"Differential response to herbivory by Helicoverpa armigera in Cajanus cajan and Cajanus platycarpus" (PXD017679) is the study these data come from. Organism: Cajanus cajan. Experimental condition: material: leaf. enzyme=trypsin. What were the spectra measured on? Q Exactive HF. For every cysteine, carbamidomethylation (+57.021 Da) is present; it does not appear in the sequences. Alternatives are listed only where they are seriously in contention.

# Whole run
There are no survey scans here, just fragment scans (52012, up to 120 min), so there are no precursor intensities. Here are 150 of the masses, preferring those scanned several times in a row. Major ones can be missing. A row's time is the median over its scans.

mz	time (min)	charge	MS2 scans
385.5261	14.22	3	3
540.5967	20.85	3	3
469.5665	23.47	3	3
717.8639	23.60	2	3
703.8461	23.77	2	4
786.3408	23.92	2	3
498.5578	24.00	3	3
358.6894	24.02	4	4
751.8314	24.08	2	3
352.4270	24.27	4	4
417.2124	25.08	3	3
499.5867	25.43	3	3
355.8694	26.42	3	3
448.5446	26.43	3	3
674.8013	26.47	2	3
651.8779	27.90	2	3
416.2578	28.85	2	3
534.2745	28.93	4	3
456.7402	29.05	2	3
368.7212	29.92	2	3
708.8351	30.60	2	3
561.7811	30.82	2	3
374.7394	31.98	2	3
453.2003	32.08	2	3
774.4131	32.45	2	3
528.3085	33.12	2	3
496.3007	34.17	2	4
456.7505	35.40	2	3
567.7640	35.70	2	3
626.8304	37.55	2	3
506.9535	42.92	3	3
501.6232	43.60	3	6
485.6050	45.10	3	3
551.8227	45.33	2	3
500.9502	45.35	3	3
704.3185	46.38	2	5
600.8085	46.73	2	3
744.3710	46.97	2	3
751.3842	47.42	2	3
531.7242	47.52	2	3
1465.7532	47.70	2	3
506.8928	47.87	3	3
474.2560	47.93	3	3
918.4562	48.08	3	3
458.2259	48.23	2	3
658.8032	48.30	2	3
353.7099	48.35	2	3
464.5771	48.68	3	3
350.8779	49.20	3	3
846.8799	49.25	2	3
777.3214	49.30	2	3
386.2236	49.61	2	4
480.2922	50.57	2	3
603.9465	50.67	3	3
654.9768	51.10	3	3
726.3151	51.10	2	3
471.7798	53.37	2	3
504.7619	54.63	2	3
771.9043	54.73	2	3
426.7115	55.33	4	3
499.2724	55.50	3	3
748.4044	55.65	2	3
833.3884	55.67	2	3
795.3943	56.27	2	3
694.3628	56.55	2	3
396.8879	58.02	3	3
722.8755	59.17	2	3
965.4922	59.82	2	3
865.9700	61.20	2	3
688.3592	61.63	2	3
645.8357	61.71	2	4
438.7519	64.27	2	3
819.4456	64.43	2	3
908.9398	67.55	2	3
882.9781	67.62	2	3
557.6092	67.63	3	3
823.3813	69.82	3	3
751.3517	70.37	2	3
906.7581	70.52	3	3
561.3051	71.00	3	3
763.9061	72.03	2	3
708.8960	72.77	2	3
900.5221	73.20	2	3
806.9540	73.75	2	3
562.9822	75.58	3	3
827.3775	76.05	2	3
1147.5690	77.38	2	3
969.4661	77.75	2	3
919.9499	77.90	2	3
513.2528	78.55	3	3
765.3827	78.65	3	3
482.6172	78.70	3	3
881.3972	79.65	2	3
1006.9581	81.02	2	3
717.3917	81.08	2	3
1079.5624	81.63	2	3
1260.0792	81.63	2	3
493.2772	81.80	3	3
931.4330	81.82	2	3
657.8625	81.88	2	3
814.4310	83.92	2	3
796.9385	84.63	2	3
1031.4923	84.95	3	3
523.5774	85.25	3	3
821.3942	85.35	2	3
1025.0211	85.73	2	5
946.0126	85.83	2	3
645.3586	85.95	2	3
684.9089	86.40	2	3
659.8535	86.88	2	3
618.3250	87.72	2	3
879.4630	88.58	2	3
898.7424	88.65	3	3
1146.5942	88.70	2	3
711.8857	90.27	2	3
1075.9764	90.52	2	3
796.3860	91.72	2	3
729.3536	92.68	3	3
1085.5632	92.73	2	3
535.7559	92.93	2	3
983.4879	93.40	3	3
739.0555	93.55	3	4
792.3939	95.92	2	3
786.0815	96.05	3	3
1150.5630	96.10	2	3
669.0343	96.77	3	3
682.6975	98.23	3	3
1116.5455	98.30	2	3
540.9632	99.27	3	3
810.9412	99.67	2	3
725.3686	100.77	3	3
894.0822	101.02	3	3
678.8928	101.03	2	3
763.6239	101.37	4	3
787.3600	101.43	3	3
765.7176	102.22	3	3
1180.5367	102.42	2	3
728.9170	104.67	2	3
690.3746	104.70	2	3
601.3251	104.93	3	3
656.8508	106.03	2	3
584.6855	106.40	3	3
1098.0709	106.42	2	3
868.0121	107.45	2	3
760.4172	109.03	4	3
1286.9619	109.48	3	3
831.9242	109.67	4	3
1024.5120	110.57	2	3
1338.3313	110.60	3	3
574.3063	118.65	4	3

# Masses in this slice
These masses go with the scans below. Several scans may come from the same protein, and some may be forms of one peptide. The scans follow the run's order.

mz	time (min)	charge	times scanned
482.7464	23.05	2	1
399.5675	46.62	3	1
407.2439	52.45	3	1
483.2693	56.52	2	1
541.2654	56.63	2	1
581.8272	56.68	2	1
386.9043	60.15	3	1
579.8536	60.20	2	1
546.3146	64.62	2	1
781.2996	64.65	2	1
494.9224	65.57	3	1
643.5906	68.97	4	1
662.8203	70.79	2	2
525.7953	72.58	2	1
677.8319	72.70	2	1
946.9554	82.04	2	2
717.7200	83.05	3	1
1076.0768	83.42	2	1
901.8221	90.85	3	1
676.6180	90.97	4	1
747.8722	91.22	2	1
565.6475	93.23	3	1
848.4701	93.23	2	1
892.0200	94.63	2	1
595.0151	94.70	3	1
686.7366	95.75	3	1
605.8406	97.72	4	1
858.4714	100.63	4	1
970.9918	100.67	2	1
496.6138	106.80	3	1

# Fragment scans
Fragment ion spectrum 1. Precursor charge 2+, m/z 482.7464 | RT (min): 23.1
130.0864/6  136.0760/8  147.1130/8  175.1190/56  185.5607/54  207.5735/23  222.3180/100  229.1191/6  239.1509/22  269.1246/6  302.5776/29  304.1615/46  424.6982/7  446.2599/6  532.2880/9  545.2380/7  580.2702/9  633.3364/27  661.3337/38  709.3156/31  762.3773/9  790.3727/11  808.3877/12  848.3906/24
Fragment assignments: 175.12 -> y1 +R, 304.16 -> y2 +E, 580.27 -> y4 +FE, 709.32 -> y5 +E, 532.29 -> b4, 661.33 -> b5 +E, 790.37 -> b6 +E, 848.39 -> y6-NH3, 424.70 -> y6-NH3²⁺, 239.15 -> b2-NH3, 633.34 -> a5, 762.38 -> a6
Putative IDs:
1) VREFEER: 99%
From: Uncharacterized protein (KK1_028910, A0A151S3N6)

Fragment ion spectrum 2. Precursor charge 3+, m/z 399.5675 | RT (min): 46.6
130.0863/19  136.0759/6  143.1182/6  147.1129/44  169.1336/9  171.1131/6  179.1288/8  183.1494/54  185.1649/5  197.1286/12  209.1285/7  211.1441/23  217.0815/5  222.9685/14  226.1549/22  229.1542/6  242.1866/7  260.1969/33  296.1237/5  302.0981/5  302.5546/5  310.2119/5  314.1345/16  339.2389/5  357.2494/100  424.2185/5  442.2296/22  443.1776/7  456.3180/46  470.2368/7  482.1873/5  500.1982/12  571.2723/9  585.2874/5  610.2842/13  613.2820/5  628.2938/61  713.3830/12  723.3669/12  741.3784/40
Fragment assignments: 147.11 -> y1 +K, 260.20 -> y2 +L, 357.25 -> y3 +P, 179.13 -> y3²⁺, 456.32 -> y4 +V, 226.15 -> b2 +KP, 442.23 -> b4 +TD, 571.27 -> b5 +E, 628.29 -> b6 +G, 741.38 -> b7 +I, 130.09 -> y1-NH3, 242.19 -> y2-H2O, 339.24 -> y3-H2O, 209.13 -> b2-NH3, 424.22 -> b4-H2O, 610.28 -> b6-H2O, 723.37 -> b7-H2O, 713.38 -> a7, 143.12 -> int(GI-CO), 169.13 -> int(VP-CO), 171.11 -> int(GI), 183.15 -> int(PL-CO), 197.13 -> int(VP), 211.14 -> int(PL), 217.08 -> int(TD), 296.12 -> int(PTD-H2O), 302.10 -> int(DEG), 310.21 -> int(IVP), 314.13 -> int(PTD), 443.18 -> int(PTDE), 500.20 -> int(PTDEG), 613.28 -> int(PTDEGI)
Putative IDs:
1) KPTDEGIVPLK: 99%
From: Aspartic proteinase (KK1_038676, A0A151RBZ6)

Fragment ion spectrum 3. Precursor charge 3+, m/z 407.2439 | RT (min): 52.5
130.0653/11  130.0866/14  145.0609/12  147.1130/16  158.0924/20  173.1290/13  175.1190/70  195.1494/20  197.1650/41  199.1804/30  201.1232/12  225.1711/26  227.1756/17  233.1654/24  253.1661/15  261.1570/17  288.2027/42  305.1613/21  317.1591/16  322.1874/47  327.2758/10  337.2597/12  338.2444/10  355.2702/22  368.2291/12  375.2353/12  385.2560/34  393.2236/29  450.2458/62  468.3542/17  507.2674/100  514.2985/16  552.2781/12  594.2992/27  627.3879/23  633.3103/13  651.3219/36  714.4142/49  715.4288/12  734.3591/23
Fragment assignments: 175.12 -> y1 +R, 322.19 -> y2 +F, 393.22 -> y3 +A, 450.25 -> y4 +G, 507.27 -> y5 +G, 594.30 -> y6 +S, 651.32 -> y7 +G, 355.27 -> b3 +KIL, 468.35 -> b4 +L, 158.09 -> y1-NH3, 305.16 -> y2-NH3, 633.31 -> y7-H2O, 317.16 -> y7-H2O²⁺, 734.36 -> y8-H2O, 337.26 -> b3-H2O, 338.24 -> b3-NH3, 514.30 -> b11-H2O²⁺, 327.28 -> a3, 145.06 -> int(GS), 199.18 -> int(IL-CO), 227.18 -> int(IL)
Putative IDs:
1) KILLTGSGGAFR: 99%
From: 1-deoxy-D-xylulose-5-phosphate reductoisomerase (KK1_043698, A0A151QY97)

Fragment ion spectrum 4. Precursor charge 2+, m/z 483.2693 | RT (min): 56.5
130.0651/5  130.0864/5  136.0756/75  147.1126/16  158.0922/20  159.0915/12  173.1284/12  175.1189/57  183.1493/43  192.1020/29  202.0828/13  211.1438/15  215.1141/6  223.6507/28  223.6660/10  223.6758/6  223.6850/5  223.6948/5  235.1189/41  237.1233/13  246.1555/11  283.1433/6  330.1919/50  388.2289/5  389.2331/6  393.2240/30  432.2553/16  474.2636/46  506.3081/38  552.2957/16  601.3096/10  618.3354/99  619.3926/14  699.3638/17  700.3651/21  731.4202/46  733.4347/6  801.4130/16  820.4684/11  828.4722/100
Fragment assignments: 175.12 -> y1 +R, 432.26 -> y4 +SLG, 618.34 -> y5 +W, 731.42 -> y6 +I, 828.47 -> y7 +P, 235.12 -> b2 +HP, 158.09 -> y1-NH3, 215.11 -> y2-NH3, 601.31 -> y5-NH3, 330.19 -> b3-H2O, 474.26 -> precursor-H2O²⁺, 183.15 -> int(PI-CO), 211.14 -> int(PI), 159.09 -> W immonium
Putative IDs:
1) HPIWSLGR: 99%
From: 1-deoxy-D-xylulose-5-phosphate reductoisomerase (KK1_043698, A0A151QY97)

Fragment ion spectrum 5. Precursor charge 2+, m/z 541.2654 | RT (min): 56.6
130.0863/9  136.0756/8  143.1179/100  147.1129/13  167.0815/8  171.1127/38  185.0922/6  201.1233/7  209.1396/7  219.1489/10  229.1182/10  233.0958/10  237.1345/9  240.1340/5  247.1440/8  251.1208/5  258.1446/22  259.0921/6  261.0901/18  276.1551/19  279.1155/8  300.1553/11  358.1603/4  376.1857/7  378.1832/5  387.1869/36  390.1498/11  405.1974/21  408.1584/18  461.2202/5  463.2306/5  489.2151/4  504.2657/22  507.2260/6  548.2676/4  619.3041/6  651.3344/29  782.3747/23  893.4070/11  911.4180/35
Fragment assignments: 147.11 -> y1 +K, 276.16 -> y2 +E, 405.20 -> y3 +E, 504.27 -> y4 +V, 651.33 -> y5 +F, 782.37 -> y6 +M, 911.42 -> y7 +E, 171.11 -> b2 +AV, 300.16 -> b3 +E, 130.09 -> y1-NH3, 258.14 -> y2-H2O, 387.19 -> y3-H2O, 893.41 -> y7-H2O, 143.12 -> a2, 201.12 -> int(VE-CO), 219.15 -> int(FV-CO), 229.12 -> int(VE), 233.10 -> int(EM-CO), 247.14 -> int(FV), 251.12 -> int(MF-CO), 259.09 -> int(EE), 261.09 -> int(EM), 279.12 -> int(MF), 358.16 -> int(VEE), 376.19 -> int(FVE), 378.18 -> int(MFV), 390.15 -> int(EMF-H2O), 408.16 -> int(EMF), 507.23 -> int(VEMF)
Putative IDs:
1) AVEMFVEEK: 98%
From: 1-deoxy-D-xylulose-5-phosphate reductoisomerase (KK1_043698, A0A151QY97)

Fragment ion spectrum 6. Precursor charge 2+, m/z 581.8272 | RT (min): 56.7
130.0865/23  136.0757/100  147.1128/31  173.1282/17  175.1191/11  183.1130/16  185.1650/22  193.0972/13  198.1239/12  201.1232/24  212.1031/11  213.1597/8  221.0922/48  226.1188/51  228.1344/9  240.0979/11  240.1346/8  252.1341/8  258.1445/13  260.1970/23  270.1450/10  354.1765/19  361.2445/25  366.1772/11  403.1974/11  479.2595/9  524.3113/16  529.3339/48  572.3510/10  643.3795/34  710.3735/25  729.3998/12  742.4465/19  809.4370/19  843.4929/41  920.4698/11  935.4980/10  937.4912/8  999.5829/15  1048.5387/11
Fragment assignments: nothing assigned
Putative IDs: unassigned

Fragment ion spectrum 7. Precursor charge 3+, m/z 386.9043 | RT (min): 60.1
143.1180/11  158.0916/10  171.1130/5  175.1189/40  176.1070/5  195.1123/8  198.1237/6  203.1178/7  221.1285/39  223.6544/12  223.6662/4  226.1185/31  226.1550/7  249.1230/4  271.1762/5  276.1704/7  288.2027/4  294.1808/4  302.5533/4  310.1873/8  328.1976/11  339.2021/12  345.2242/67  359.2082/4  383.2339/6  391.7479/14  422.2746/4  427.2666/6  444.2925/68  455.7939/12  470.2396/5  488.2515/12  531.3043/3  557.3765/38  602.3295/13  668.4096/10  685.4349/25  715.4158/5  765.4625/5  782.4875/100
Fragment assignments: 175.12 -> y1 +R, 288.20 -> y2 +L, 345.22 -> y3 +G, 444.29 -> y4 +V, 557.38 -> y5 +I, 685.43 -> y6 +Q, 782.49 -> y7 +P, 391.75 -> y7²⁺, 455.79 -> y8²⁺ +K, 249.12 -> b2 +TF, 602.33 -> b5 +KPQ, 715.42 -> b6 +I, 158.09 -> y1-NH3, 271.18 -> y2-NH3, 328.20 -> y3-NH3, 427.27 -> y4-NH3, 668.41 -> y6-NH3, 765.46 -> y7-NH3, 383.23 -> y7-NH3²⁺, 359.21 -> b3-H2O, 221.13 -> a2, 143.12 -> int(GL-CO), 171.11 -> int(GL), 198.12 -> int(PQ-CO), 226.12 -> int(PQ), 226.16 -> int(KP), 276.17 -> int(FK), 339.20 -> int(PQI)
Putative IDs:
1) TFKPQIVGLR: 99%
From: 1-deoxy-D-xylulose-5-phosphate reductoisomerase (KK1_043698, A0A151QY97)

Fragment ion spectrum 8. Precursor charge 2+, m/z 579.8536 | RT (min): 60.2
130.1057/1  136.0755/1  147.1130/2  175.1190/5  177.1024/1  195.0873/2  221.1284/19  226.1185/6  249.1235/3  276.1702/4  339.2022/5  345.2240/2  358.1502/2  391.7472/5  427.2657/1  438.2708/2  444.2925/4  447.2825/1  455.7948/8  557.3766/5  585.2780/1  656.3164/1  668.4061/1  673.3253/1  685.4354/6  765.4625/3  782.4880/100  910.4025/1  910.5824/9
The same neutral mass as scan 7, in a different charge state and at about the same time. The peaks in common include that scan's y1, y3, y4, y5, y6, y7, y7²⁺ and y8²⁺.
Fragment assignments: 175.12 -> y1 +R, 345.22 -> y3 +GL, 444.29 -> y4 +V, 557.38 -> y5 +I, 685.44 -> y6 +Q, 782.49 -> y7 +P, 391.75 -> y7²⁺, 910.58 -> y8 +K, 455.79 -> y8²⁺, 249.12 -> b2 +TF, 427.27 -> y4-NH3, 668.41 -> y6-NH3, 765.46 -> y7-NH3, 447.28 -> y8-NH3²⁺, 221.13 -> a2, 226.12 -> int(PQ), 276.17 -> int(FK), 339.20 -> int(PQI), 438.27 -> int(PQIV)
Putative IDs:
1) TFKPQIVGLR: 99%
From: 1-deoxy-D-xylulose-5-phosphate reductoisomerase (KK1_043698, A0A151QY97)

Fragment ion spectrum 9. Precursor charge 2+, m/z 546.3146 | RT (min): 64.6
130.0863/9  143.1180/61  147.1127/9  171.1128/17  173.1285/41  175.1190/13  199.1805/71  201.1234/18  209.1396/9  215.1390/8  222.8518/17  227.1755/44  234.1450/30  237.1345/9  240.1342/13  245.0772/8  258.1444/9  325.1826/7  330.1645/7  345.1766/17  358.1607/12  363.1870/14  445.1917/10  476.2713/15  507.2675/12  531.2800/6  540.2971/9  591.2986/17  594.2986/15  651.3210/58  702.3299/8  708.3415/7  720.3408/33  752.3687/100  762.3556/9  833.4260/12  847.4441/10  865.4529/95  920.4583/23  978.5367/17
Compared with scan 3, this peptide measures about 128.10 Da lighter. The peaks in common include scan 3's y1, y5, y6 and y7. Shifted by that mass: that scan's b3 to 227.18 (b2 here).
Fragment assignments: 175.12 -> y1 +R, 507.27 -> y5, 594.30 -> y6 +S, 651.32 -> y7 +G, 752.37 -> y8 +T, 865.45 -> y9 +L, 978.54 -> y10 +L, 227.18 -> b2 +IL, 847.44 -> y9-H2O, 199.18 -> a2, 215.14 -> int(LT)
Putative IDs:
1) ILLTGSGGAFR: 99%
From: 1-deoxy-D-xylulose-5-phosphate reductoisomerase (KK1_043698, A0A151QY97)
Likely co-fragmented peptide: GLSLEDIESK [z=2] - 147.11 -> y1, 171.11 -> b2, 234.15 -> y2, 258.14 -> b3, 363.19 -> y3, 476.27 -> y4, 591.30 -> y5, 720.34 -> y6, 833.43 -> y7, 920.46 -> y8

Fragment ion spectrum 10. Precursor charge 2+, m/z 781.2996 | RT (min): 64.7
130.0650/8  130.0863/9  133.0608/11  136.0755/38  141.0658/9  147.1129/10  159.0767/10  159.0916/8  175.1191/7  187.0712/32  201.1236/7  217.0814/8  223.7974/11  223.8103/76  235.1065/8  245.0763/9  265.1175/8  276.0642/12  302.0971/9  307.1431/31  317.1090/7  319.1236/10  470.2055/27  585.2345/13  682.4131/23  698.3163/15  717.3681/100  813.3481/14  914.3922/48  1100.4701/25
Fragment assignments: nothing assigned
Putative IDs: no peptide assigned

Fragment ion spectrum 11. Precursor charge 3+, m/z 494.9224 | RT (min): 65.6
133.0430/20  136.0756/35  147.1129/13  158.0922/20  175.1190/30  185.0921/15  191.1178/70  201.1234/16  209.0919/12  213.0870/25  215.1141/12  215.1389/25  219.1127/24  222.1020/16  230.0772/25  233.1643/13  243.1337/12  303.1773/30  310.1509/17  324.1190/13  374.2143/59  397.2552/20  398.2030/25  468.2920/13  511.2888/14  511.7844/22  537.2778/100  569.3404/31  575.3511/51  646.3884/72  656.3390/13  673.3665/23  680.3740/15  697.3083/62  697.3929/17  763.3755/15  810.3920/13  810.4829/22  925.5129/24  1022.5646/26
Fragment assignments: 175.12 -> y1 +R, 303.18 -> y3 +AG, 374.21 -> y4 +A, 537.28 -> y5 +Y, 697.31 -> y6 +C, 810.39 -> y7 +L, 673.37 -> b6, 158.09 -> y1-NH3, 215.11 -> y2-NH3, 656.34 -> b6-NH3, 398.20 -> int(PSVN), 511.29 -> int(PSVNL), 133.04 -> C(cam) immonium, 136.08 -> Y immonium
Putative IDs:
1) KFPSVNLCYAAGR: 99%
From: 1-deoxy-D-xylulose-5-phosphate reductoisomerase (KK1_043698, A0A151QY97)

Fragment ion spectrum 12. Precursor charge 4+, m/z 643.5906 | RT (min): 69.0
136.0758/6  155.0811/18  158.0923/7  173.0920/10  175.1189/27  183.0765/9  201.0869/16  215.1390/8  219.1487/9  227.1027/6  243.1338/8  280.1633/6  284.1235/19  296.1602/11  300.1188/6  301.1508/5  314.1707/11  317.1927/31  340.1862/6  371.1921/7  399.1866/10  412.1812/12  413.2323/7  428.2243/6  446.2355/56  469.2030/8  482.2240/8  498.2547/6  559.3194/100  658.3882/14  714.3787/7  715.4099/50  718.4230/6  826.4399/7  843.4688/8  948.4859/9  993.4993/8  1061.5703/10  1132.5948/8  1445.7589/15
Fragment assignments: 175.12 -> y1 +R, 317.19 -> y3 +AA, 446.24 -> y4 +E, 559.32 -> y5 +I, 280.16 -> y5²⁺, 658.39 -> y6 +V, 715.41 -> y7 +G, 843.47 -> y8 +Q, 201.09 -> b2 +EA, 314.17 -> b3 +L, 993.50 -> b9, 1445.76 -> b13, 158.09 -> y1-NH3, 428.22 -> y4-H2O, 826.44 -> y8-NH3, 413.23 -> y8-H2O²⁺, 183.08 -> b2-H2O, 296.16 -> b3-H2O, 482.22 -> b5-H2O, 714.38 -> b13-H2O²⁺, 948.49 -> b18-H2O²⁺, 173.09 -> a2, 155.08 -> int(PG), 215.14 -> int(EI-CO), 227.10 -> int(PE), 243.13 -> int(EI), 284.12 -> int(PGE), 340.19 -> int(PEI), 371.19 -> int(ALAD), 412.18 -> int(PGEQ), 469.20 -> int(PGEQG)
Putative IDs:
1) EALADVEHKPEIIPGEQGVIEAAR: 90%
From: 1-deoxy-D-xylulose-5-phosphate reductoisomerase (KK1_043698, A0A151QY97)

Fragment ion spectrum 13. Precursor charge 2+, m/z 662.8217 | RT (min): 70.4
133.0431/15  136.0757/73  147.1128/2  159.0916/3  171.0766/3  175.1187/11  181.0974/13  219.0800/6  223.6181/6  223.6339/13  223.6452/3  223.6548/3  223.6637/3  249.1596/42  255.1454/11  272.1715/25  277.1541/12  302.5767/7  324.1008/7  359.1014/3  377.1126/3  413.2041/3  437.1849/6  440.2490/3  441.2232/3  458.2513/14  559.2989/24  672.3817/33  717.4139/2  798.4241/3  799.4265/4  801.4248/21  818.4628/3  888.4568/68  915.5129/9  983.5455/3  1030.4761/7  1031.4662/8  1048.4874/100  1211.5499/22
Fragment assignments: 175.12 -> y1 +R, 272.17 -> y2 +P, 458.25 -> y3 +W, 559.30 -> y4 +T, 672.38 -> y5 +L, 801.42 -> y6 +E, 888.46 -> y7 +S, 1048.49 -> y8 +C, 1211.55 -> y9 +Y, 277.15 -> b2 +IY, 437.18 -> b3 +C, 255.15 -> y2-NH3, 441.22 -> y3-NH3, 1030.48 -> y8-H2O, 1031.47 -> y8-NH3, 249.16 -> a2, 324.10 -> int(YC), 359.10 -> int(CSE-H2O), 377.11 -> int(CSE), 133.04 -> C(cam) immonium, 136.08 -> Y immonium, 159.09 -> W immonium
Putative IDs:
1) IYCSELTWPR: 99%
From: 1-deoxy-D-xylulose-5-phosphate reductoisomerase (KK1_043698, A0A151QY97)

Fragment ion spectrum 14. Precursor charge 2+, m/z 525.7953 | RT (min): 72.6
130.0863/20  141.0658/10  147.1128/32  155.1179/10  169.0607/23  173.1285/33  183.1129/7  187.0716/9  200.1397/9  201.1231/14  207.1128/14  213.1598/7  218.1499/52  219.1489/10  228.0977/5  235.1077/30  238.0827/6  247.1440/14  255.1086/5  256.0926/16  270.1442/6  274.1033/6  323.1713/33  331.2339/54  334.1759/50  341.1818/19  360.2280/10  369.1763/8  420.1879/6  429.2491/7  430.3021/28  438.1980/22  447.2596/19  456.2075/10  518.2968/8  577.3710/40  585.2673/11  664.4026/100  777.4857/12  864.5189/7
Fragment assignments: 147.11 -> y1 +K, 218.15 -> y2 +A, 331.23 -> y3 +L, 430.30 -> y4 +V, 577.37 -> y5 +F, 664.40 -> y6 +S, 777.49 -> y7 +L, 864.52 -> y8 +S, 187.07 -> b2 +EG, 274.10 -> b3 +S, 130.09 -> y1-NH3, 200.14 -> y2-H2O, 201.12 -> y2-NH3, 169.06 -> b2-H2O, 256.09 -> b3-H2O, 369.18 -> b4-H2O, 456.21 -> b5-H2O, 207.11 -> int(SF-CO), 213.16 -> int(VL), 219.15 -> int(FV-CO), 235.11 -> int(SF), 247.14 -> int(FV), 334.18 -> int(SFV), 360.23 -> int(FVL), 447.26 -> int(LSFV)
Putative IDs:
1) EGSLSFVLAK: 99%
From: Aspartic proteinase (KK1_038676, A0A151RBZ6)

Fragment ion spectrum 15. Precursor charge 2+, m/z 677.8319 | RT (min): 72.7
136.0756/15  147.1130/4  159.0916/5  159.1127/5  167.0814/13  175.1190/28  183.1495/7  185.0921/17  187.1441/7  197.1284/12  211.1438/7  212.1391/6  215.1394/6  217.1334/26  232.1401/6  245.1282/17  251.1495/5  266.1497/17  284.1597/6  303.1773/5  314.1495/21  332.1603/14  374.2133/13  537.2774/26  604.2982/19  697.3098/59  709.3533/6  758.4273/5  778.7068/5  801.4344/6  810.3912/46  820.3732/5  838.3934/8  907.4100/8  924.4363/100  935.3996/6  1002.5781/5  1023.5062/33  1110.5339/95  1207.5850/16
Relative to scan 11, this peptide measures about 128.10 Da lighter. The peaks in common include that scan's y1, y3, y4, y5, y6 and y7.
Fragment assignments: 175.12 -> y1 +R, 232.14 -> y2 +G, 303.18 -> y3 +A, 374.21 -> y4 +A, 537.28 -> y5 +Y, 697.31 -> y6 +C, 810.39 -> y7 +L, 924.44 -> y8 +N, 1023.51 -> y9 +V, 1110.53 -> y10 +S, 1207.59 -> y11 +P, 604.30 -> y11²⁺, 245.13 -> b2 +FP, 332.16 -> b3 +S, 907.41 -> y8-NH3, 314.15 -> b3-H2O, 217.13 -> a2, 167.08 -> int(PS-H2O), 185.09 -> int(PS), 266.15 -> int(PSV-H2O), 284.16 -> int(PSV), 136.08 -> Y immonium
Putative IDs:
1) FPSVNLCYAAGR: 99%
From: 1-deoxy-D-xylulose-5-phosphate reductoisomerase (KK1_043698, A0A151QY97)

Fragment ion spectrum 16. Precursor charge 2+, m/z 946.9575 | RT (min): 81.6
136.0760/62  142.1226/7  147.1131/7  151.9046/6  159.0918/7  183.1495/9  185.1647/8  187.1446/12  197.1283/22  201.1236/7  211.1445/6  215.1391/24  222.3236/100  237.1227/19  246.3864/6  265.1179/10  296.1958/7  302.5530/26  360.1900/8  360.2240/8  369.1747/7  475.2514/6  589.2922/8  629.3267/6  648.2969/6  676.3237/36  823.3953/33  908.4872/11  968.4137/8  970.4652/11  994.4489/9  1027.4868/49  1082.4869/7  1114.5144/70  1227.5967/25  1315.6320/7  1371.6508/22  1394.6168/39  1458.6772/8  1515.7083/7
Fragment assignments: 147.11 -> y1 +K, 360.22 -> y3 +NV, 475.25 -> y4 +D, 589.29 -> y5 +N, 676.32 -> y6 +S, 823.40 -> y7 +F, 970.47 -> y8 +F, 1027.49 -> y9 +G, 1114.51 -> y10 +S, 1227.60 -> y11 +I, 1371.65 -> y13 +GS, 1458.68 -> y14 +S, 1515.71 -> y15 +G, 215.14 -> b2 +IT, 197.13 -> b2-H2O, 360.19 -> b3-H2O, 648.30 -> b7-H2O, 187.14 -> a2, 201.12 -> int(SI), 237.12 -> int(TY-CO), 265.12 -> int(TY), 136.08 -> Y immonium
Putative IDs:
1) ITYGSGSISGFFSNDNVK: 99%
From: Aspartic proteinase (KK1_038676, A0A151RBZ6)

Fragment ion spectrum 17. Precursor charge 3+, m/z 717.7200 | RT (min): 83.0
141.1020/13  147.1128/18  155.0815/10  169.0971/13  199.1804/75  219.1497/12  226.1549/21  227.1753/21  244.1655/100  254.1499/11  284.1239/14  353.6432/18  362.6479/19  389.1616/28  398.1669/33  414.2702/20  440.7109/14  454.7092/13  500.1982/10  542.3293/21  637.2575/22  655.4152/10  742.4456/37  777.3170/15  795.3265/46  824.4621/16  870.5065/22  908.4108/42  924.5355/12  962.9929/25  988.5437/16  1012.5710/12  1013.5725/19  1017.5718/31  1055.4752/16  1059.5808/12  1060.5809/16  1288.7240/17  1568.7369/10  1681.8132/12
Fragment assignments: 147.11 -> y1 +K, 244.17 -> y2 +P, 414.27 -> y4 +GL, 542.33 -> y5 +Q, 655.42 -> y6 +I, 742.45 -> y7 +S, 870.51 -> y8 +Q, 1017.57 -> y9 +F, 1288.72 -> y12 +SAI, 962.99 -> y18²⁺, 227.18 -> b2 +IL, 226.15 -> y2-H2O, 199.18 -> a2, 141.10 -> int(PA-CO), 169.10 -> int(PA), 284.12 -> int(PAD), 500.20 -> int(PADSE), 637.26 -> int(PADSEH)
Putative IDs:
1) ILPADSEHSAIFQSIQGLPK: 99%
From: 1-deoxy-D-xylulose-5-phosphate reductoisomerase (KK1_043698, A0A151QY97)

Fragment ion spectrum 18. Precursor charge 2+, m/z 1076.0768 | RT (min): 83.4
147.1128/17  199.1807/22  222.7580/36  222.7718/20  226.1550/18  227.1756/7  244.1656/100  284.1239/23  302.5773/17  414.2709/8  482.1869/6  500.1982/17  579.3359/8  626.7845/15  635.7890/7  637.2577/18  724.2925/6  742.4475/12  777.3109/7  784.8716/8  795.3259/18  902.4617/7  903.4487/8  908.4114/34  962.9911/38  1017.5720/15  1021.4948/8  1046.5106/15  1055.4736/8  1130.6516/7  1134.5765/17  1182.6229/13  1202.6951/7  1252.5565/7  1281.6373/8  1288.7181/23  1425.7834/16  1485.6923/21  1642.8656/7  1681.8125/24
The same neutral mass as scan 17, in a different charge state and at about the same time. Recurring here: that scan's b2, y1, y2, y4, y7, y9, y12 and y18²⁺.
Fragment assignments: 147.11 -> y1 +K, 244.17 -> y2 +P, 414.27 -> y4 +GL, 742.45 -> y7 +SIQ, 1017.57 -> y9 +FQ, 1130.65 -> y10 +I, 1288.72 -> y12 +SA, 1425.78 -> y13 +H, 962.99 -> y18²⁺, 227.18 -> b2 +IL, 1021.49 -> b10, 1134.58 -> b11 +I, 1281.64 -> b12 +F, 226.16 -> y2-H2O, 199.18 -> a2, 284.12 -> int(PAD), 500.20 -> int(PADSE), 637.26 -> int(PADSEH)
Putative IDs:
1) ILPADSEHSAIFQSIQGLPK: 99%
From: 1-deoxy-D-xylulose-5-phosphate reductoisomerase (KK1_043698, A0A151QY97)

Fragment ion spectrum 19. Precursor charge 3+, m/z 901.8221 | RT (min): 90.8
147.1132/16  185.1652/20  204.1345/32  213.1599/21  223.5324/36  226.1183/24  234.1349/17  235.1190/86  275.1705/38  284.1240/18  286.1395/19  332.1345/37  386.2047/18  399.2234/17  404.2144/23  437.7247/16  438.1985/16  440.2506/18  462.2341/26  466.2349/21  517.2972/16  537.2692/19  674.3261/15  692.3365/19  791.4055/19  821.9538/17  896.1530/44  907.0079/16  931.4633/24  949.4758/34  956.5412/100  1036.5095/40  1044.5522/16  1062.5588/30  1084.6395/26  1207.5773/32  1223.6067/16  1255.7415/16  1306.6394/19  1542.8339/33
Fragment assignments: 147.11 -> y1 +K, 204.13 -> y2 +G, 275.17 -> y3 +A, 404.21 -> y4 +E, 517.30 -> y5 +I, 956.54 -> y10, 1084.64 -> y11 +K, 1542.83 -> y16, 235.12 -> b2 +HP, 692.34 -> b7, 791.41 -> b8 +V, 949.48 -> b10 +TG, 1062.56 -> b11 +I, 386.20 -> y4-H2O, 332.13 -> b3-H2O, 674.33 -> b7-H2O, 437.72 -> b9-H2O²⁺, 931.46 -> b10-H2O, 466.23 -> b10-H2O²⁺, 1044.55 -> b11-H2O, 896.15 -> precursor-NH3³⁺, 185.17 -> int(IV-CO), 213.16 -> int(IV), 284.12 -> int(PDA), 440.25 -> int(PTVAA)
Putative IDs:
1) HPDAATVVTGIVGCAGLKPTVAAIEAGK: 90%
From: 1-deoxy-D-xylulose-5-phosphate reductoisomerase (KK1_043698, A0A151QY97)

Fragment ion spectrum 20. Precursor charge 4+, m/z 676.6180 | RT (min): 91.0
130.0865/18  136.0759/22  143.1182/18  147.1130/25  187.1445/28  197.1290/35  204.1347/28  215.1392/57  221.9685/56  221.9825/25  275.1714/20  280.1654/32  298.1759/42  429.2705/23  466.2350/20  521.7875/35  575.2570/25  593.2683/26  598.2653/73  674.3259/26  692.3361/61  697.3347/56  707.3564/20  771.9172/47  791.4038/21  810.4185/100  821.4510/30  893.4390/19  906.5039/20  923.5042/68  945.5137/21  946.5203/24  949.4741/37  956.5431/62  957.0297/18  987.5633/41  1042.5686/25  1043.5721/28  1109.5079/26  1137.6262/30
The same neutral mass as scan 19, at another charge and at about the same time. Shared peaks include scan 19's b7, b8, b10, y1, y2, y3 and y10.
Fragment assignments: 147.11 -> y1 +K, 204.13 -> y2 +G, 275.17 -> y3 +A, 956.54 -> y10, 771.92 -> y16²⁺, 821.45 -> y17²⁺ +V, 906.50 -> y19²⁺ +GI, 957.03 -> y20²⁺ +T, 593.27 -> b6, 692.34 -> b7 +V, 791.40 -> b8 +V, 949.47 -> b10 +TG, 810.42 -> b17²⁺, 130.09 -> y1-NH3, 575.26 -> b6-H2O, 674.33 -> b7-H2O, 466.24 -> b10-H2O²⁺, 280.17 -> int(PTV-H2O), 298.18 -> int(PTV)
Putative IDs:
1) HPDAATVVTGIVGCAGLKPTVAAIEAGK: 90%
From: 1-deoxy-D-xylulose-5-phosphate reductoisomerase (KK1_043698, A0A151QY97)

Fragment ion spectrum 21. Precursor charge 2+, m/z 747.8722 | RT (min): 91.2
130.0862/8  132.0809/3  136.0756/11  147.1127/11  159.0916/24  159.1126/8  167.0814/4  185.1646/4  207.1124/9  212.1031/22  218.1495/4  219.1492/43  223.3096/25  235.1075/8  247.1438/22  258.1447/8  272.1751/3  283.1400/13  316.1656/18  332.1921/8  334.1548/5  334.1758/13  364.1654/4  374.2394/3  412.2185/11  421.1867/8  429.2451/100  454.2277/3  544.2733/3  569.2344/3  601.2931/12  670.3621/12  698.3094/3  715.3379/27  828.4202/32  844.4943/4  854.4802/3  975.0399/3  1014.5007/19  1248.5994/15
Fragment assignments: 147.11 -> y1 +K, 218.15 -> y2 +A, 332.19 -> y3 +N, 429.25 -> y4 +P, 544.27 -> y5 +D, 601.29 -> y6 +G, 715.34 -> y7 +N, 828.42 -> y8 +L, 1014.50 -> y9 +W, 1248.60 -> y11 +SF, 247.14 -> b2 +VF, 334.18 -> b3 +S, 130.09 -> y1-NH3, 412.22 -> y4-NH3, 698.31 -> y7-NH3, 316.17 -> b3-H2O, 219.15 -> a2, 207.11 -> int(FS-CO), 212.10 -> int(PN), 235.11 -> int(FS), 283.14 -> int(PNA), 334.15 -> int(FW), 421.19 -> int(SFW), 159.09 -> W immonium
Putative IDs:
1) VFSFWLNGDPNAK: 99%
From: Aspartic proteinase (KK1_038676, A0A151RBZ6)

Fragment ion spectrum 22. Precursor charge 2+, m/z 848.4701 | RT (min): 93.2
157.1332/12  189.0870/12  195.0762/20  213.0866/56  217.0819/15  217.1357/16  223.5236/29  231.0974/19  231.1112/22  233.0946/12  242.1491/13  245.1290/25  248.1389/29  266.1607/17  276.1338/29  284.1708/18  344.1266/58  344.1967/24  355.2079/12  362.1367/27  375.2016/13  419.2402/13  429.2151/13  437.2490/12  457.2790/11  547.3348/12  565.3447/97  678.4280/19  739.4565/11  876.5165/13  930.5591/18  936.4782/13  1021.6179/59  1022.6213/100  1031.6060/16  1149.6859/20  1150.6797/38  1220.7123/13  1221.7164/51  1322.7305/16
Fragment assignments: 284.17 -> y2 +HK, 355.21 -> y3 +A, 565.34 -> y5 +PL, 678.43 -> y6 +L, 1021.62 -> y9 +PFV, 1149.69 -> y11 +GA, 1220.71 -> y12 +A, 231.10 -> b2 +ET, 362.14 -> b3 +M, 266.16 -> y2-H2O, 213.09 -> b2-H2O, 344.13 -> b3-H2O, 217.14 -> int(MI-CO), 233.09 -> int(TM), 242.15 -> int(IAG), 245.13 -> int(MI), 344.20 -> int(PFV), 419.24 -> int(PLAH), 457.28 -> int(PFVL), 1022.62 -> y9 isotope, 1150.68 -> y11 isotope, 1221.72 -> y12 isotope
Putative IDs:
1) ETMIAGAPFVLPLAHK selected as M+1: 99%
From: 1-deoxy-D-xylulose-5-phosphate reductoisomerase (KK1_043698, A0A151QY97)

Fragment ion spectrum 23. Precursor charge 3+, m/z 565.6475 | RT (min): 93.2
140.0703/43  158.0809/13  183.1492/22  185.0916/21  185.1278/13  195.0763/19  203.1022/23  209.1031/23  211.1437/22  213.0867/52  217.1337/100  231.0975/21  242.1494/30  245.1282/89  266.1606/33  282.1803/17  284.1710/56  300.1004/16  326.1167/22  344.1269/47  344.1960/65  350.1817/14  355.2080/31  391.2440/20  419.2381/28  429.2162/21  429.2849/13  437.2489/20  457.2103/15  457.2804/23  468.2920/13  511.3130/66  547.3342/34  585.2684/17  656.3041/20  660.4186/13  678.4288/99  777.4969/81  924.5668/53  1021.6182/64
Fragment assignments: 284.17 -> y2 +HK, 355.21 -> y3 +A, 468.29 -> y4 +L, 678.43 -> y6 +LP, 777.50 -> y7 +V, 924.57 -> y8 +F, 1021.62 -> y9 +P, 511.31 -> y9²⁺, 231.10 -> b2 +ET, 266.16 -> y2-H2O, 213.09 -> b2-H2O, 344.13 -> b3-H2O, 457.21 -> b4-H2O, 585.27 -> b6-H2O, 656.30 -> b7-H2O, 203.10 -> a2, 183.15 -> int(LP-CO), 185.13 -> int(IA), 209.10 -> int(AH), 211.14 -> int(LP), 217.13 -> int(PF-CO), 242.15 -> int(IAG), 245.13 -> int(PF), 282.18 -> int(PLA), 344.20 -> int(PFV), 419.24 -> int(PLAH), 457.28 -> int(PFVL)
Putative IDs:
1) ETMIAGAPFVLPLAHK: 99%
From: 1-deoxy-D-xylulose-5-phosphate reductoisomerase (KK1_043698, A0A151QY97)

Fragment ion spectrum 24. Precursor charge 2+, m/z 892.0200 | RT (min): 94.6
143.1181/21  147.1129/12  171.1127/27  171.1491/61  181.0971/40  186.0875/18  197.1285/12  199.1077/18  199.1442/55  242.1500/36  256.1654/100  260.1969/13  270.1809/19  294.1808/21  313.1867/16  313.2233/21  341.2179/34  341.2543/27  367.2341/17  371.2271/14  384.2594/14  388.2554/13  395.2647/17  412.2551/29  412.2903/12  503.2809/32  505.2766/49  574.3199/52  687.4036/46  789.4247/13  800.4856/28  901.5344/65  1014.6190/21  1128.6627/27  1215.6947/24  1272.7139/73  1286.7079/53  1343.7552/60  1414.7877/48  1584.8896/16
Fragment assignments: 147.11 -> y1 +K, 260.20 -> y2 +I, 388.26 -> y3 +Q, 503.28 -> y4 +D, 574.32 -> y5 +A, 687.40 -> y6 +L, 800.49 -> y7 +L, 901.53 -> y8 +T, 1014.62 -> y9 +I, 1128.66 -> y10 +N, 1215.69 -> y11 +S, 1272.71 -> y12 +G, 1343.76 -> y13 +A, 1414.79 -> y14 +A, 1584.89 -> y16 +GL, 199.14 -> b2 +VV, 256.17 -> b3 +G, 371.23 -> y3-NH3, 171.15 -> a2, 143.12 -> int(GL-CO), 171.11 -> int(GL), 242.15 -> int(QI), 270.18 -> int(VGL), 313.19 -> int(GLAA), 341.22 -> int(VGLA)
Putative IDs:
1) VVGLAAGSNITLLADQIK: 99%
From: 1-deoxy-D-xylulose-5-phosphate reductoisomerase (KK1_043698, A0A151QY97)

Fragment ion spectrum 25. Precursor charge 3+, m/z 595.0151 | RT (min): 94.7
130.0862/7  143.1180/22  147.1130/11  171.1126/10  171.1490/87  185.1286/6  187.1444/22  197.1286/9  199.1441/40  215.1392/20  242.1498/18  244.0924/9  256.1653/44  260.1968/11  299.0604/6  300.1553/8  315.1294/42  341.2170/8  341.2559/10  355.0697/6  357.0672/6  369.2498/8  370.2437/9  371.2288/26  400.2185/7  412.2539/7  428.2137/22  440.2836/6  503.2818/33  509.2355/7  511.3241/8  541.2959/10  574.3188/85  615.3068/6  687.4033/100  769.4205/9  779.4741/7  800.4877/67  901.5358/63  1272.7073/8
Same neutral mass as scan 24, at another charge and at about the same time. The peaks in common include scan 24's y1, y2, y4, y5, y6, y7, y8 and y12.
Fragment assignments: 147.11 -> y1 +K, 260.20 -> y2 +I, 503.28 -> y4 +DQ, 574.32 -> y5 +A, 687.40 -> y6 +L, 800.49 -> y7 +L, 901.54 -> y8 +T, 1272.71 -> y12, 199.14 -> b2 +VV, 256.17 -> b3 +G, 369.25 -> b4 +L, 440.28 -> b5 +A, 511.32 -> b6 +A, 769.42 -> b9 +GSN, 130.09 -> y1-NH3, 370.24 -> y3-H2O, 371.23 -> y3-NH3, 171.15 -> a2, 341.26 -> a4, 143.12 -> int(GL-CO), 171.11 -> int(GL), 185.13 -> int(LA), 187.14 -> int(IT-CO), 197.13 -> int(IT-H2O), 215.14 -> int(IT), 242.15 -> int(QI), 244.09 -> int(DQ), 300.16 -> int(LAD), 315.13 -> int(ADQ), 341.22 -> int(VGLA), 428.21 -> int(LADQ)
Putative IDs:
1) VVGLAAGSNITLLADQIK: 99%
From: 1-deoxy-D-xylulose-5-phosphate reductoisomerase (KK1_043698, A0A151QY97)

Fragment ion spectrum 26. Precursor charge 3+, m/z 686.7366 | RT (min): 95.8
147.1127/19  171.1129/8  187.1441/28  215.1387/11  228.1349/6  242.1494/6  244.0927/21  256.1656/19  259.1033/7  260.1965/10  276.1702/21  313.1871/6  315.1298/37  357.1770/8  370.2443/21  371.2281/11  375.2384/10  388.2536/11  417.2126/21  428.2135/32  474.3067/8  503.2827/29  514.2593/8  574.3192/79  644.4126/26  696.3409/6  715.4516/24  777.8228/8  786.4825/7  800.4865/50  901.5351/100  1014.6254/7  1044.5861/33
Against scan 24, the neutral mass is about 275.16 Da heavier. Recurring here: scan 24's y1, y2, y3, y4, y5, y7, y8 and y9. Shifted by that mass: scan 24's b2 to 474.31 (b4 here).
Fragment assignments: 147.11 -> y1 +K, 260.20 -> y2 +I, 388.25 -> y3 +Q, 503.28 -> y4 +D, 574.32 -> y5 +A, 800.49 -> y7 +LL, 901.54 -> y8 +T, 1014.63 -> y9 +I, 276.17 -> b2 +FK, 375.24 -> b3 +V, 474.31 -> b4 +V, 644.41 -> b6 +GL, 715.45 -> b7 +A, 786.48 -> b8 +A, 1044.59 -> b11 +GSN, 370.24 -> y3-H2O, 371.23 -> y3-NH3, 171.11 -> int(GL), 187.14 -> int(IT-CO), 215.14 -> int(IT), 228.13 -> int(NI), 242.15 -> int(QI), 244.09 -> int(DQ), 256.17 -> int(VVG), 259.10 -> int(GSN), 313.19 -> int(GLAA), 315.13 -> int(ADQ), 357.18 -> int(DQI), 428.21 -> int(LADQ)
Putative IDs:
1) FKVVGLAAGSNITLLADQIK: 99%
From: 1-deoxy-D-xylulose-5-phosphate reductoisomerase (KK1_043698, A0A151QY97)

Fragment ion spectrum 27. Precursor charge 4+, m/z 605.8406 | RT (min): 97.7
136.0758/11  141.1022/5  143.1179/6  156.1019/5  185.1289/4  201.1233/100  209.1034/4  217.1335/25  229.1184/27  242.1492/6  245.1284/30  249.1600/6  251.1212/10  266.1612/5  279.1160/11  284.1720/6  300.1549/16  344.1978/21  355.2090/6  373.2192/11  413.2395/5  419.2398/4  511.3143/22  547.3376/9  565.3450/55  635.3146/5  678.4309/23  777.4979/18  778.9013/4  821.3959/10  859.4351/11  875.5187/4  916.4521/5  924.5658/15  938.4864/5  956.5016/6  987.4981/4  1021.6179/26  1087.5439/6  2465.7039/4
Against scan 23, the neutral mass is about 725.41 Da heavier. Shared peaks include scan 23's y2, y3, y6, y7, y8, y9 and y9²⁺. Shifted by that mass: scan 23's b2 to 956.50 (b9 here).
Fragment assignments: 284.17 -> y2 +HK, 355.21 -> y3 +A, 565.35 -> y5 +PL, 678.43 -> y6 +L, 777.50 -> y7 +V, 924.57 -> y8 +F, 1021.62 -> y9 +P, 511.31 -> y9²⁺, 229.12 -> b2 +DI, 300.15 -> b3 +A, 413.24 -> b4 +L, 956.50 -> b9, 1087.54 -> b10 +M, 266.16 -> y2-H2O, 938.49 -> b9-H2O, 201.12 -> a2, 185.13 -> int(IA), 209.10 -> int(AH), 217.13 -> int(PF-CO), 242.15 -> int(IAG), 245.13 -> int(PF), 344.20 -> int(PFV), 419.24 -> int(PLAH)
Putative IDs:
1) DIALANKETMIAGAPFVLPLAHK: 99%
From: 1-deoxy-D-xylulose-5-phosphate reductoisomerase (KK1_043698, A0A151QY97)

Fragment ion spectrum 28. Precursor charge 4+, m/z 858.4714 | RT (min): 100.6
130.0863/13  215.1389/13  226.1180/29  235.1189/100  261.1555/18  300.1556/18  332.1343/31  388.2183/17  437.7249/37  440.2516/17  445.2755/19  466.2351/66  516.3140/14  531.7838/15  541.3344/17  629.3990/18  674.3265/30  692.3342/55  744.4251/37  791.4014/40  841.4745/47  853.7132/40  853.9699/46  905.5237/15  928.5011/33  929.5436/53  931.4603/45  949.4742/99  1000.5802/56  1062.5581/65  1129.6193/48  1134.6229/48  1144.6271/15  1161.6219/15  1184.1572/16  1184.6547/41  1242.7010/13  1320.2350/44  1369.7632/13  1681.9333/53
Fragment assignments: 261.16 -> y2 +NK, 445.28 -> y4 +LA, 516.31 -> y5 +A, 629.40 -> y6 +I, 744.43 -> y7 +D, 929.54 -> y9 +GK, 1000.58 -> y10 +A, 1129.62 -> y11 +E, 1242.70 -> y12 +I, 1681.93 -> y17, 841.47 -> y17²⁺, 905.52 -> y18²⁺ +K, 1134.62 -> y23²⁺, 1184.16 -> y24²⁺ +V, 235.12 -> b2 +HP, 692.33 -> b7, 791.40 -> b8 +V, 949.47 -> b10 +TG, 1062.56 -> b11 +I, 531.78 -> b11²⁺, 1161.62 -> b12 +V, 130.09 -> y1-NH3, 332.13 -> b3-H2O, 674.33 -> b7-H2O, 437.72 -> b9-H2O²⁺, 931.46 -> b10-H2O, 466.24 -> b10-H2O²⁺, 853.71 -> precursor-NH3⁴⁺, 300.16 -> int(DIA), 440.25 -> int(PTVAA), 853.97 -> precursor-NH3⁴⁺ isotope, 1184.65 -> y24²⁺ isotope
Putative IDs:
1) HPDAATVVTGIVGCAGLKPTVAAIEAGKDIALANK selected as M+2: 99%
From: 1-deoxy-D-xylulose-5-phosphate reductoisomerase (KK1_043698, A0A151QY97)

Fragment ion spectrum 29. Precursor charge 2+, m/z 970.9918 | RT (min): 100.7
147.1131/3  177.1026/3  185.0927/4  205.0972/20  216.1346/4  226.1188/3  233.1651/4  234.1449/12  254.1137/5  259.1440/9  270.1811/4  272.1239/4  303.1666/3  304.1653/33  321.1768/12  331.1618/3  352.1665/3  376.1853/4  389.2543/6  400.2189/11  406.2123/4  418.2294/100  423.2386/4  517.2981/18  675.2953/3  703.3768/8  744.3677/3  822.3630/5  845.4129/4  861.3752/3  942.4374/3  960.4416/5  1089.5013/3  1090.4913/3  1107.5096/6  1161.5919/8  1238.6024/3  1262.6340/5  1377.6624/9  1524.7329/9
Fragment assignments: 147.11 -> y1 +K, 234.14 -> y2 +S, 321.18 -> y3 +S, 418.23 -> y4 +P, 517.30 -> y5 +V, 703.38 -> y6 +W, 1161.59 -> y11, 1262.63 -> y12 +T, 1377.66 -> y13 +D, 1524.73 -> y14 +F, 205.10 -> b2 +FG, 304.17 -> b3 +V, 1238.60 -> b12, 216.13 -> y2-H2O, 303.17 -> y3-H2O, 400.22 -> y4-H2O, 1107.51 -> b11-H2O, 177.10 -> a2, 185.09 -> int(PS), 254.11 -> int(PSS-H2O), 270.18 -> int(GVI), 272.12 -> int(PSS), 376.19 -> int(IFD)
Putative IDs:
1) FGVIFDTGSSNLWVPSSK: 99%
From: Aspartic proteinase (KK1_038676, A0A151RBZ6)

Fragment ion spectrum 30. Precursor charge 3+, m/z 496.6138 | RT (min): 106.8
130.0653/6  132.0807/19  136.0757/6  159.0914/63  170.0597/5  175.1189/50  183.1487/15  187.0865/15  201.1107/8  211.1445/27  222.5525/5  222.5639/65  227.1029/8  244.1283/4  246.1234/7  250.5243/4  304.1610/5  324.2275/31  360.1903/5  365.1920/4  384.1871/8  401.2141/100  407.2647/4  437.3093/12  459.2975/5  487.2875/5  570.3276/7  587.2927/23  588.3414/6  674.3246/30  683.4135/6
Fragment assignments: 175.12 -> y1 +R, 304.16 -> y2 +E, 401.21 -> y3 +P, 201.11 -> y3²⁺, 587.29 -> y4 +W, 674.32 -> y5 +S, 211.14 -> b2 +LP, 324.23 -> b3 +L, 437.31 -> b4 +L, 384.19 -> y3-NH3, 683.41 -> b6-H2O, 183.15 -> a2, 227.10 -> int(PE), 487.29 -> int(PLLY), 588.34 -> int(PLLYT), 136.08 -> Y immonium, 159.09 -> W immonium
Putative IDs:
1) LPLLYTLSWPER: 99%
From: 1-deoxy-D-xylulose-5-phosphate reductoisomerase (KK1_043698, A0A151QY97)

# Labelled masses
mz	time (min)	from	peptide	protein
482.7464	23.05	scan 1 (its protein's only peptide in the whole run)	VREFEER	Uncharacterized protein (A0A151S3N6) (rests on one peptide)
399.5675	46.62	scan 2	KPTDEGIVPLK	Aspartic proteinase (A0A151RBZ6)
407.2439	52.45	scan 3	KILLTGSGGAFR	1-deoxy-D-xylulose-5-phosphate reductoisomerase (A0A151QY97)
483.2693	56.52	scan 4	HPIWSLGR	1-deoxy-D-xylulose-5-phosphate reductoisomerase (A0A151QY97)
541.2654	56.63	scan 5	AVEMFVEEK	1-deoxy-D-xylulose-5-phosphate reductoisomerase (A0A151QY97)
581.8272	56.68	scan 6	not assigned	-
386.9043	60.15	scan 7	TFKPQIVGLR	1-deoxy-D-xylulose-5-phosphate reductoisomerase (A0A151QY97)
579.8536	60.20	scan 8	TFKPQIVGLR	1-deoxy-D-xylulose-5-phosphate reductoisomerase (A0A151QY97)
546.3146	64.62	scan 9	ILLTGSGGAFR	1-deoxy-D-xylulose-5-phosphate reductoisomerase (A0A151QY97)
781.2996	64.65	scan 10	not assigned	-
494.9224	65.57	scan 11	KFPSVNLCYAAGR	1-deoxy-D-xylulose-5-phosphate reductoisomerase (A0A151QY97)
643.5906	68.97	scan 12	EALADVEHKPEIIPGEQGVIEAAR	1-deoxy-D-xylulose-5-phosphate reductoisomerase (A0A151QY97)
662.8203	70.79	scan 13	IYCSELTWPR	1-deoxy-D-xylulose-5-phosphate reductoisomerase (A0A151QY97)
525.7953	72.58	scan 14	EGSLSFVLAK	Aspartic proteinase (A0A151RBZ6)
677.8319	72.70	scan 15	FPSVNLCYAAGR	1-deoxy-D-xylulose-5-phosphate reductoisomerase (A0A151QY97)
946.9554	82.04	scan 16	ITYGSGSISGFFSNDNVK	Aspartic proteinase (A0A151RBZ6)
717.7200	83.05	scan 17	ILPADSEHSAIFQSIQGLPK	1-deoxy-D-xylulose-5-phosphate reductoisomerase (A0A151QY97)
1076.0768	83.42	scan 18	ILPADSEHSAIFQSIQGLPK	1-deoxy-D-xylulose-5-phosphate reductoisomerase (A0A151QY97)
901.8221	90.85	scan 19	HPDAATVVTGIVGCAGLKPTVAAIEAGK	1-deoxy-D-xylulose-5-phosphate reductoisomerase (A0A151QY97)
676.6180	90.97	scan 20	HPDAATVVTGIVGCAGLKPTVAAIEAGK	1-deoxy-D-xylulose-5-phosphate reductoisomerase (A0A151QY97)
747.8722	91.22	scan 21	VFSFWLNGDPNAK	Aspartic proteinase (A0A151RBZ6)
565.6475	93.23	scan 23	ETMIAGAPFVLPLAHK	1-deoxy-D-xylulose-5-phosphate reductoisomerase (A0A151QY97)
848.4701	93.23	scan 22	ETMIAGAPFVLPLAHK selected as M+1	1-deoxy-D-xylulose-5-phosphate reductoisomerase (A0A151QY97)
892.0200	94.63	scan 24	VVGLAAGSNITLLADQIK	1-deoxy-D-xylulose-5-phosphate reductoisomerase (A0A151QY97)
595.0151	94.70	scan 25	VVGLAAGSNITLLADQIK	1-deoxy-D-xylulose-5-phosphate reductoisomerase (A0A151QY97)
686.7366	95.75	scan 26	FKVVGLAAGSNITLLADQIK	1-deoxy-D-xylulose-5-phosphate reductoisomerase (A0A151QY97)
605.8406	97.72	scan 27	DIALANKETMIAGAPFVLPLAHK	1-deoxy-D-xylulose-5-phosphate reductoisomerase (A0A151QY97)
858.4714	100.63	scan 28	HPDAATVVTGIVGCAGLKPTVAAIEAGKDIALANK selected as M+2	1-deoxy-D-xylulose-5-phosphate reductoisomerase (A0A151QY97)
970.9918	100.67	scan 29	FGVIFDTGSSNLWVPSSK	Aspartic proteinase (A0A151RBZ6)
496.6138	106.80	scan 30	LPLLYTLSWPER	1-deoxy-D-xylulose-5-phosphate reductoisomerase (A0A151QY97)

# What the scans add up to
- Scans 2, 14, 16, 21 and 29: 5 peptides of Aspartic proteinase (KK1_038676, A0A151RBZ6). These scans cover residues 68-78, 98-115, 145-162, 179-188 and 222-234 of its 508 residues.
- Scans 3, 4, 5, 7, 8, 9, 11, 12, 13, 15, 17, 18, 19, 20, 22, 23, 24, 25, 26, 27, 28 and 30: 17 peptides of 1-deoxy-D-xylulose-5-phosphate reductoisomerase (KK1_043698, A0A151QY97). These scans cover residues 105-134, 144-218, 223-242, 247-258, 276-283, 345-366, 384-396 and 412-420 of its 470 residues.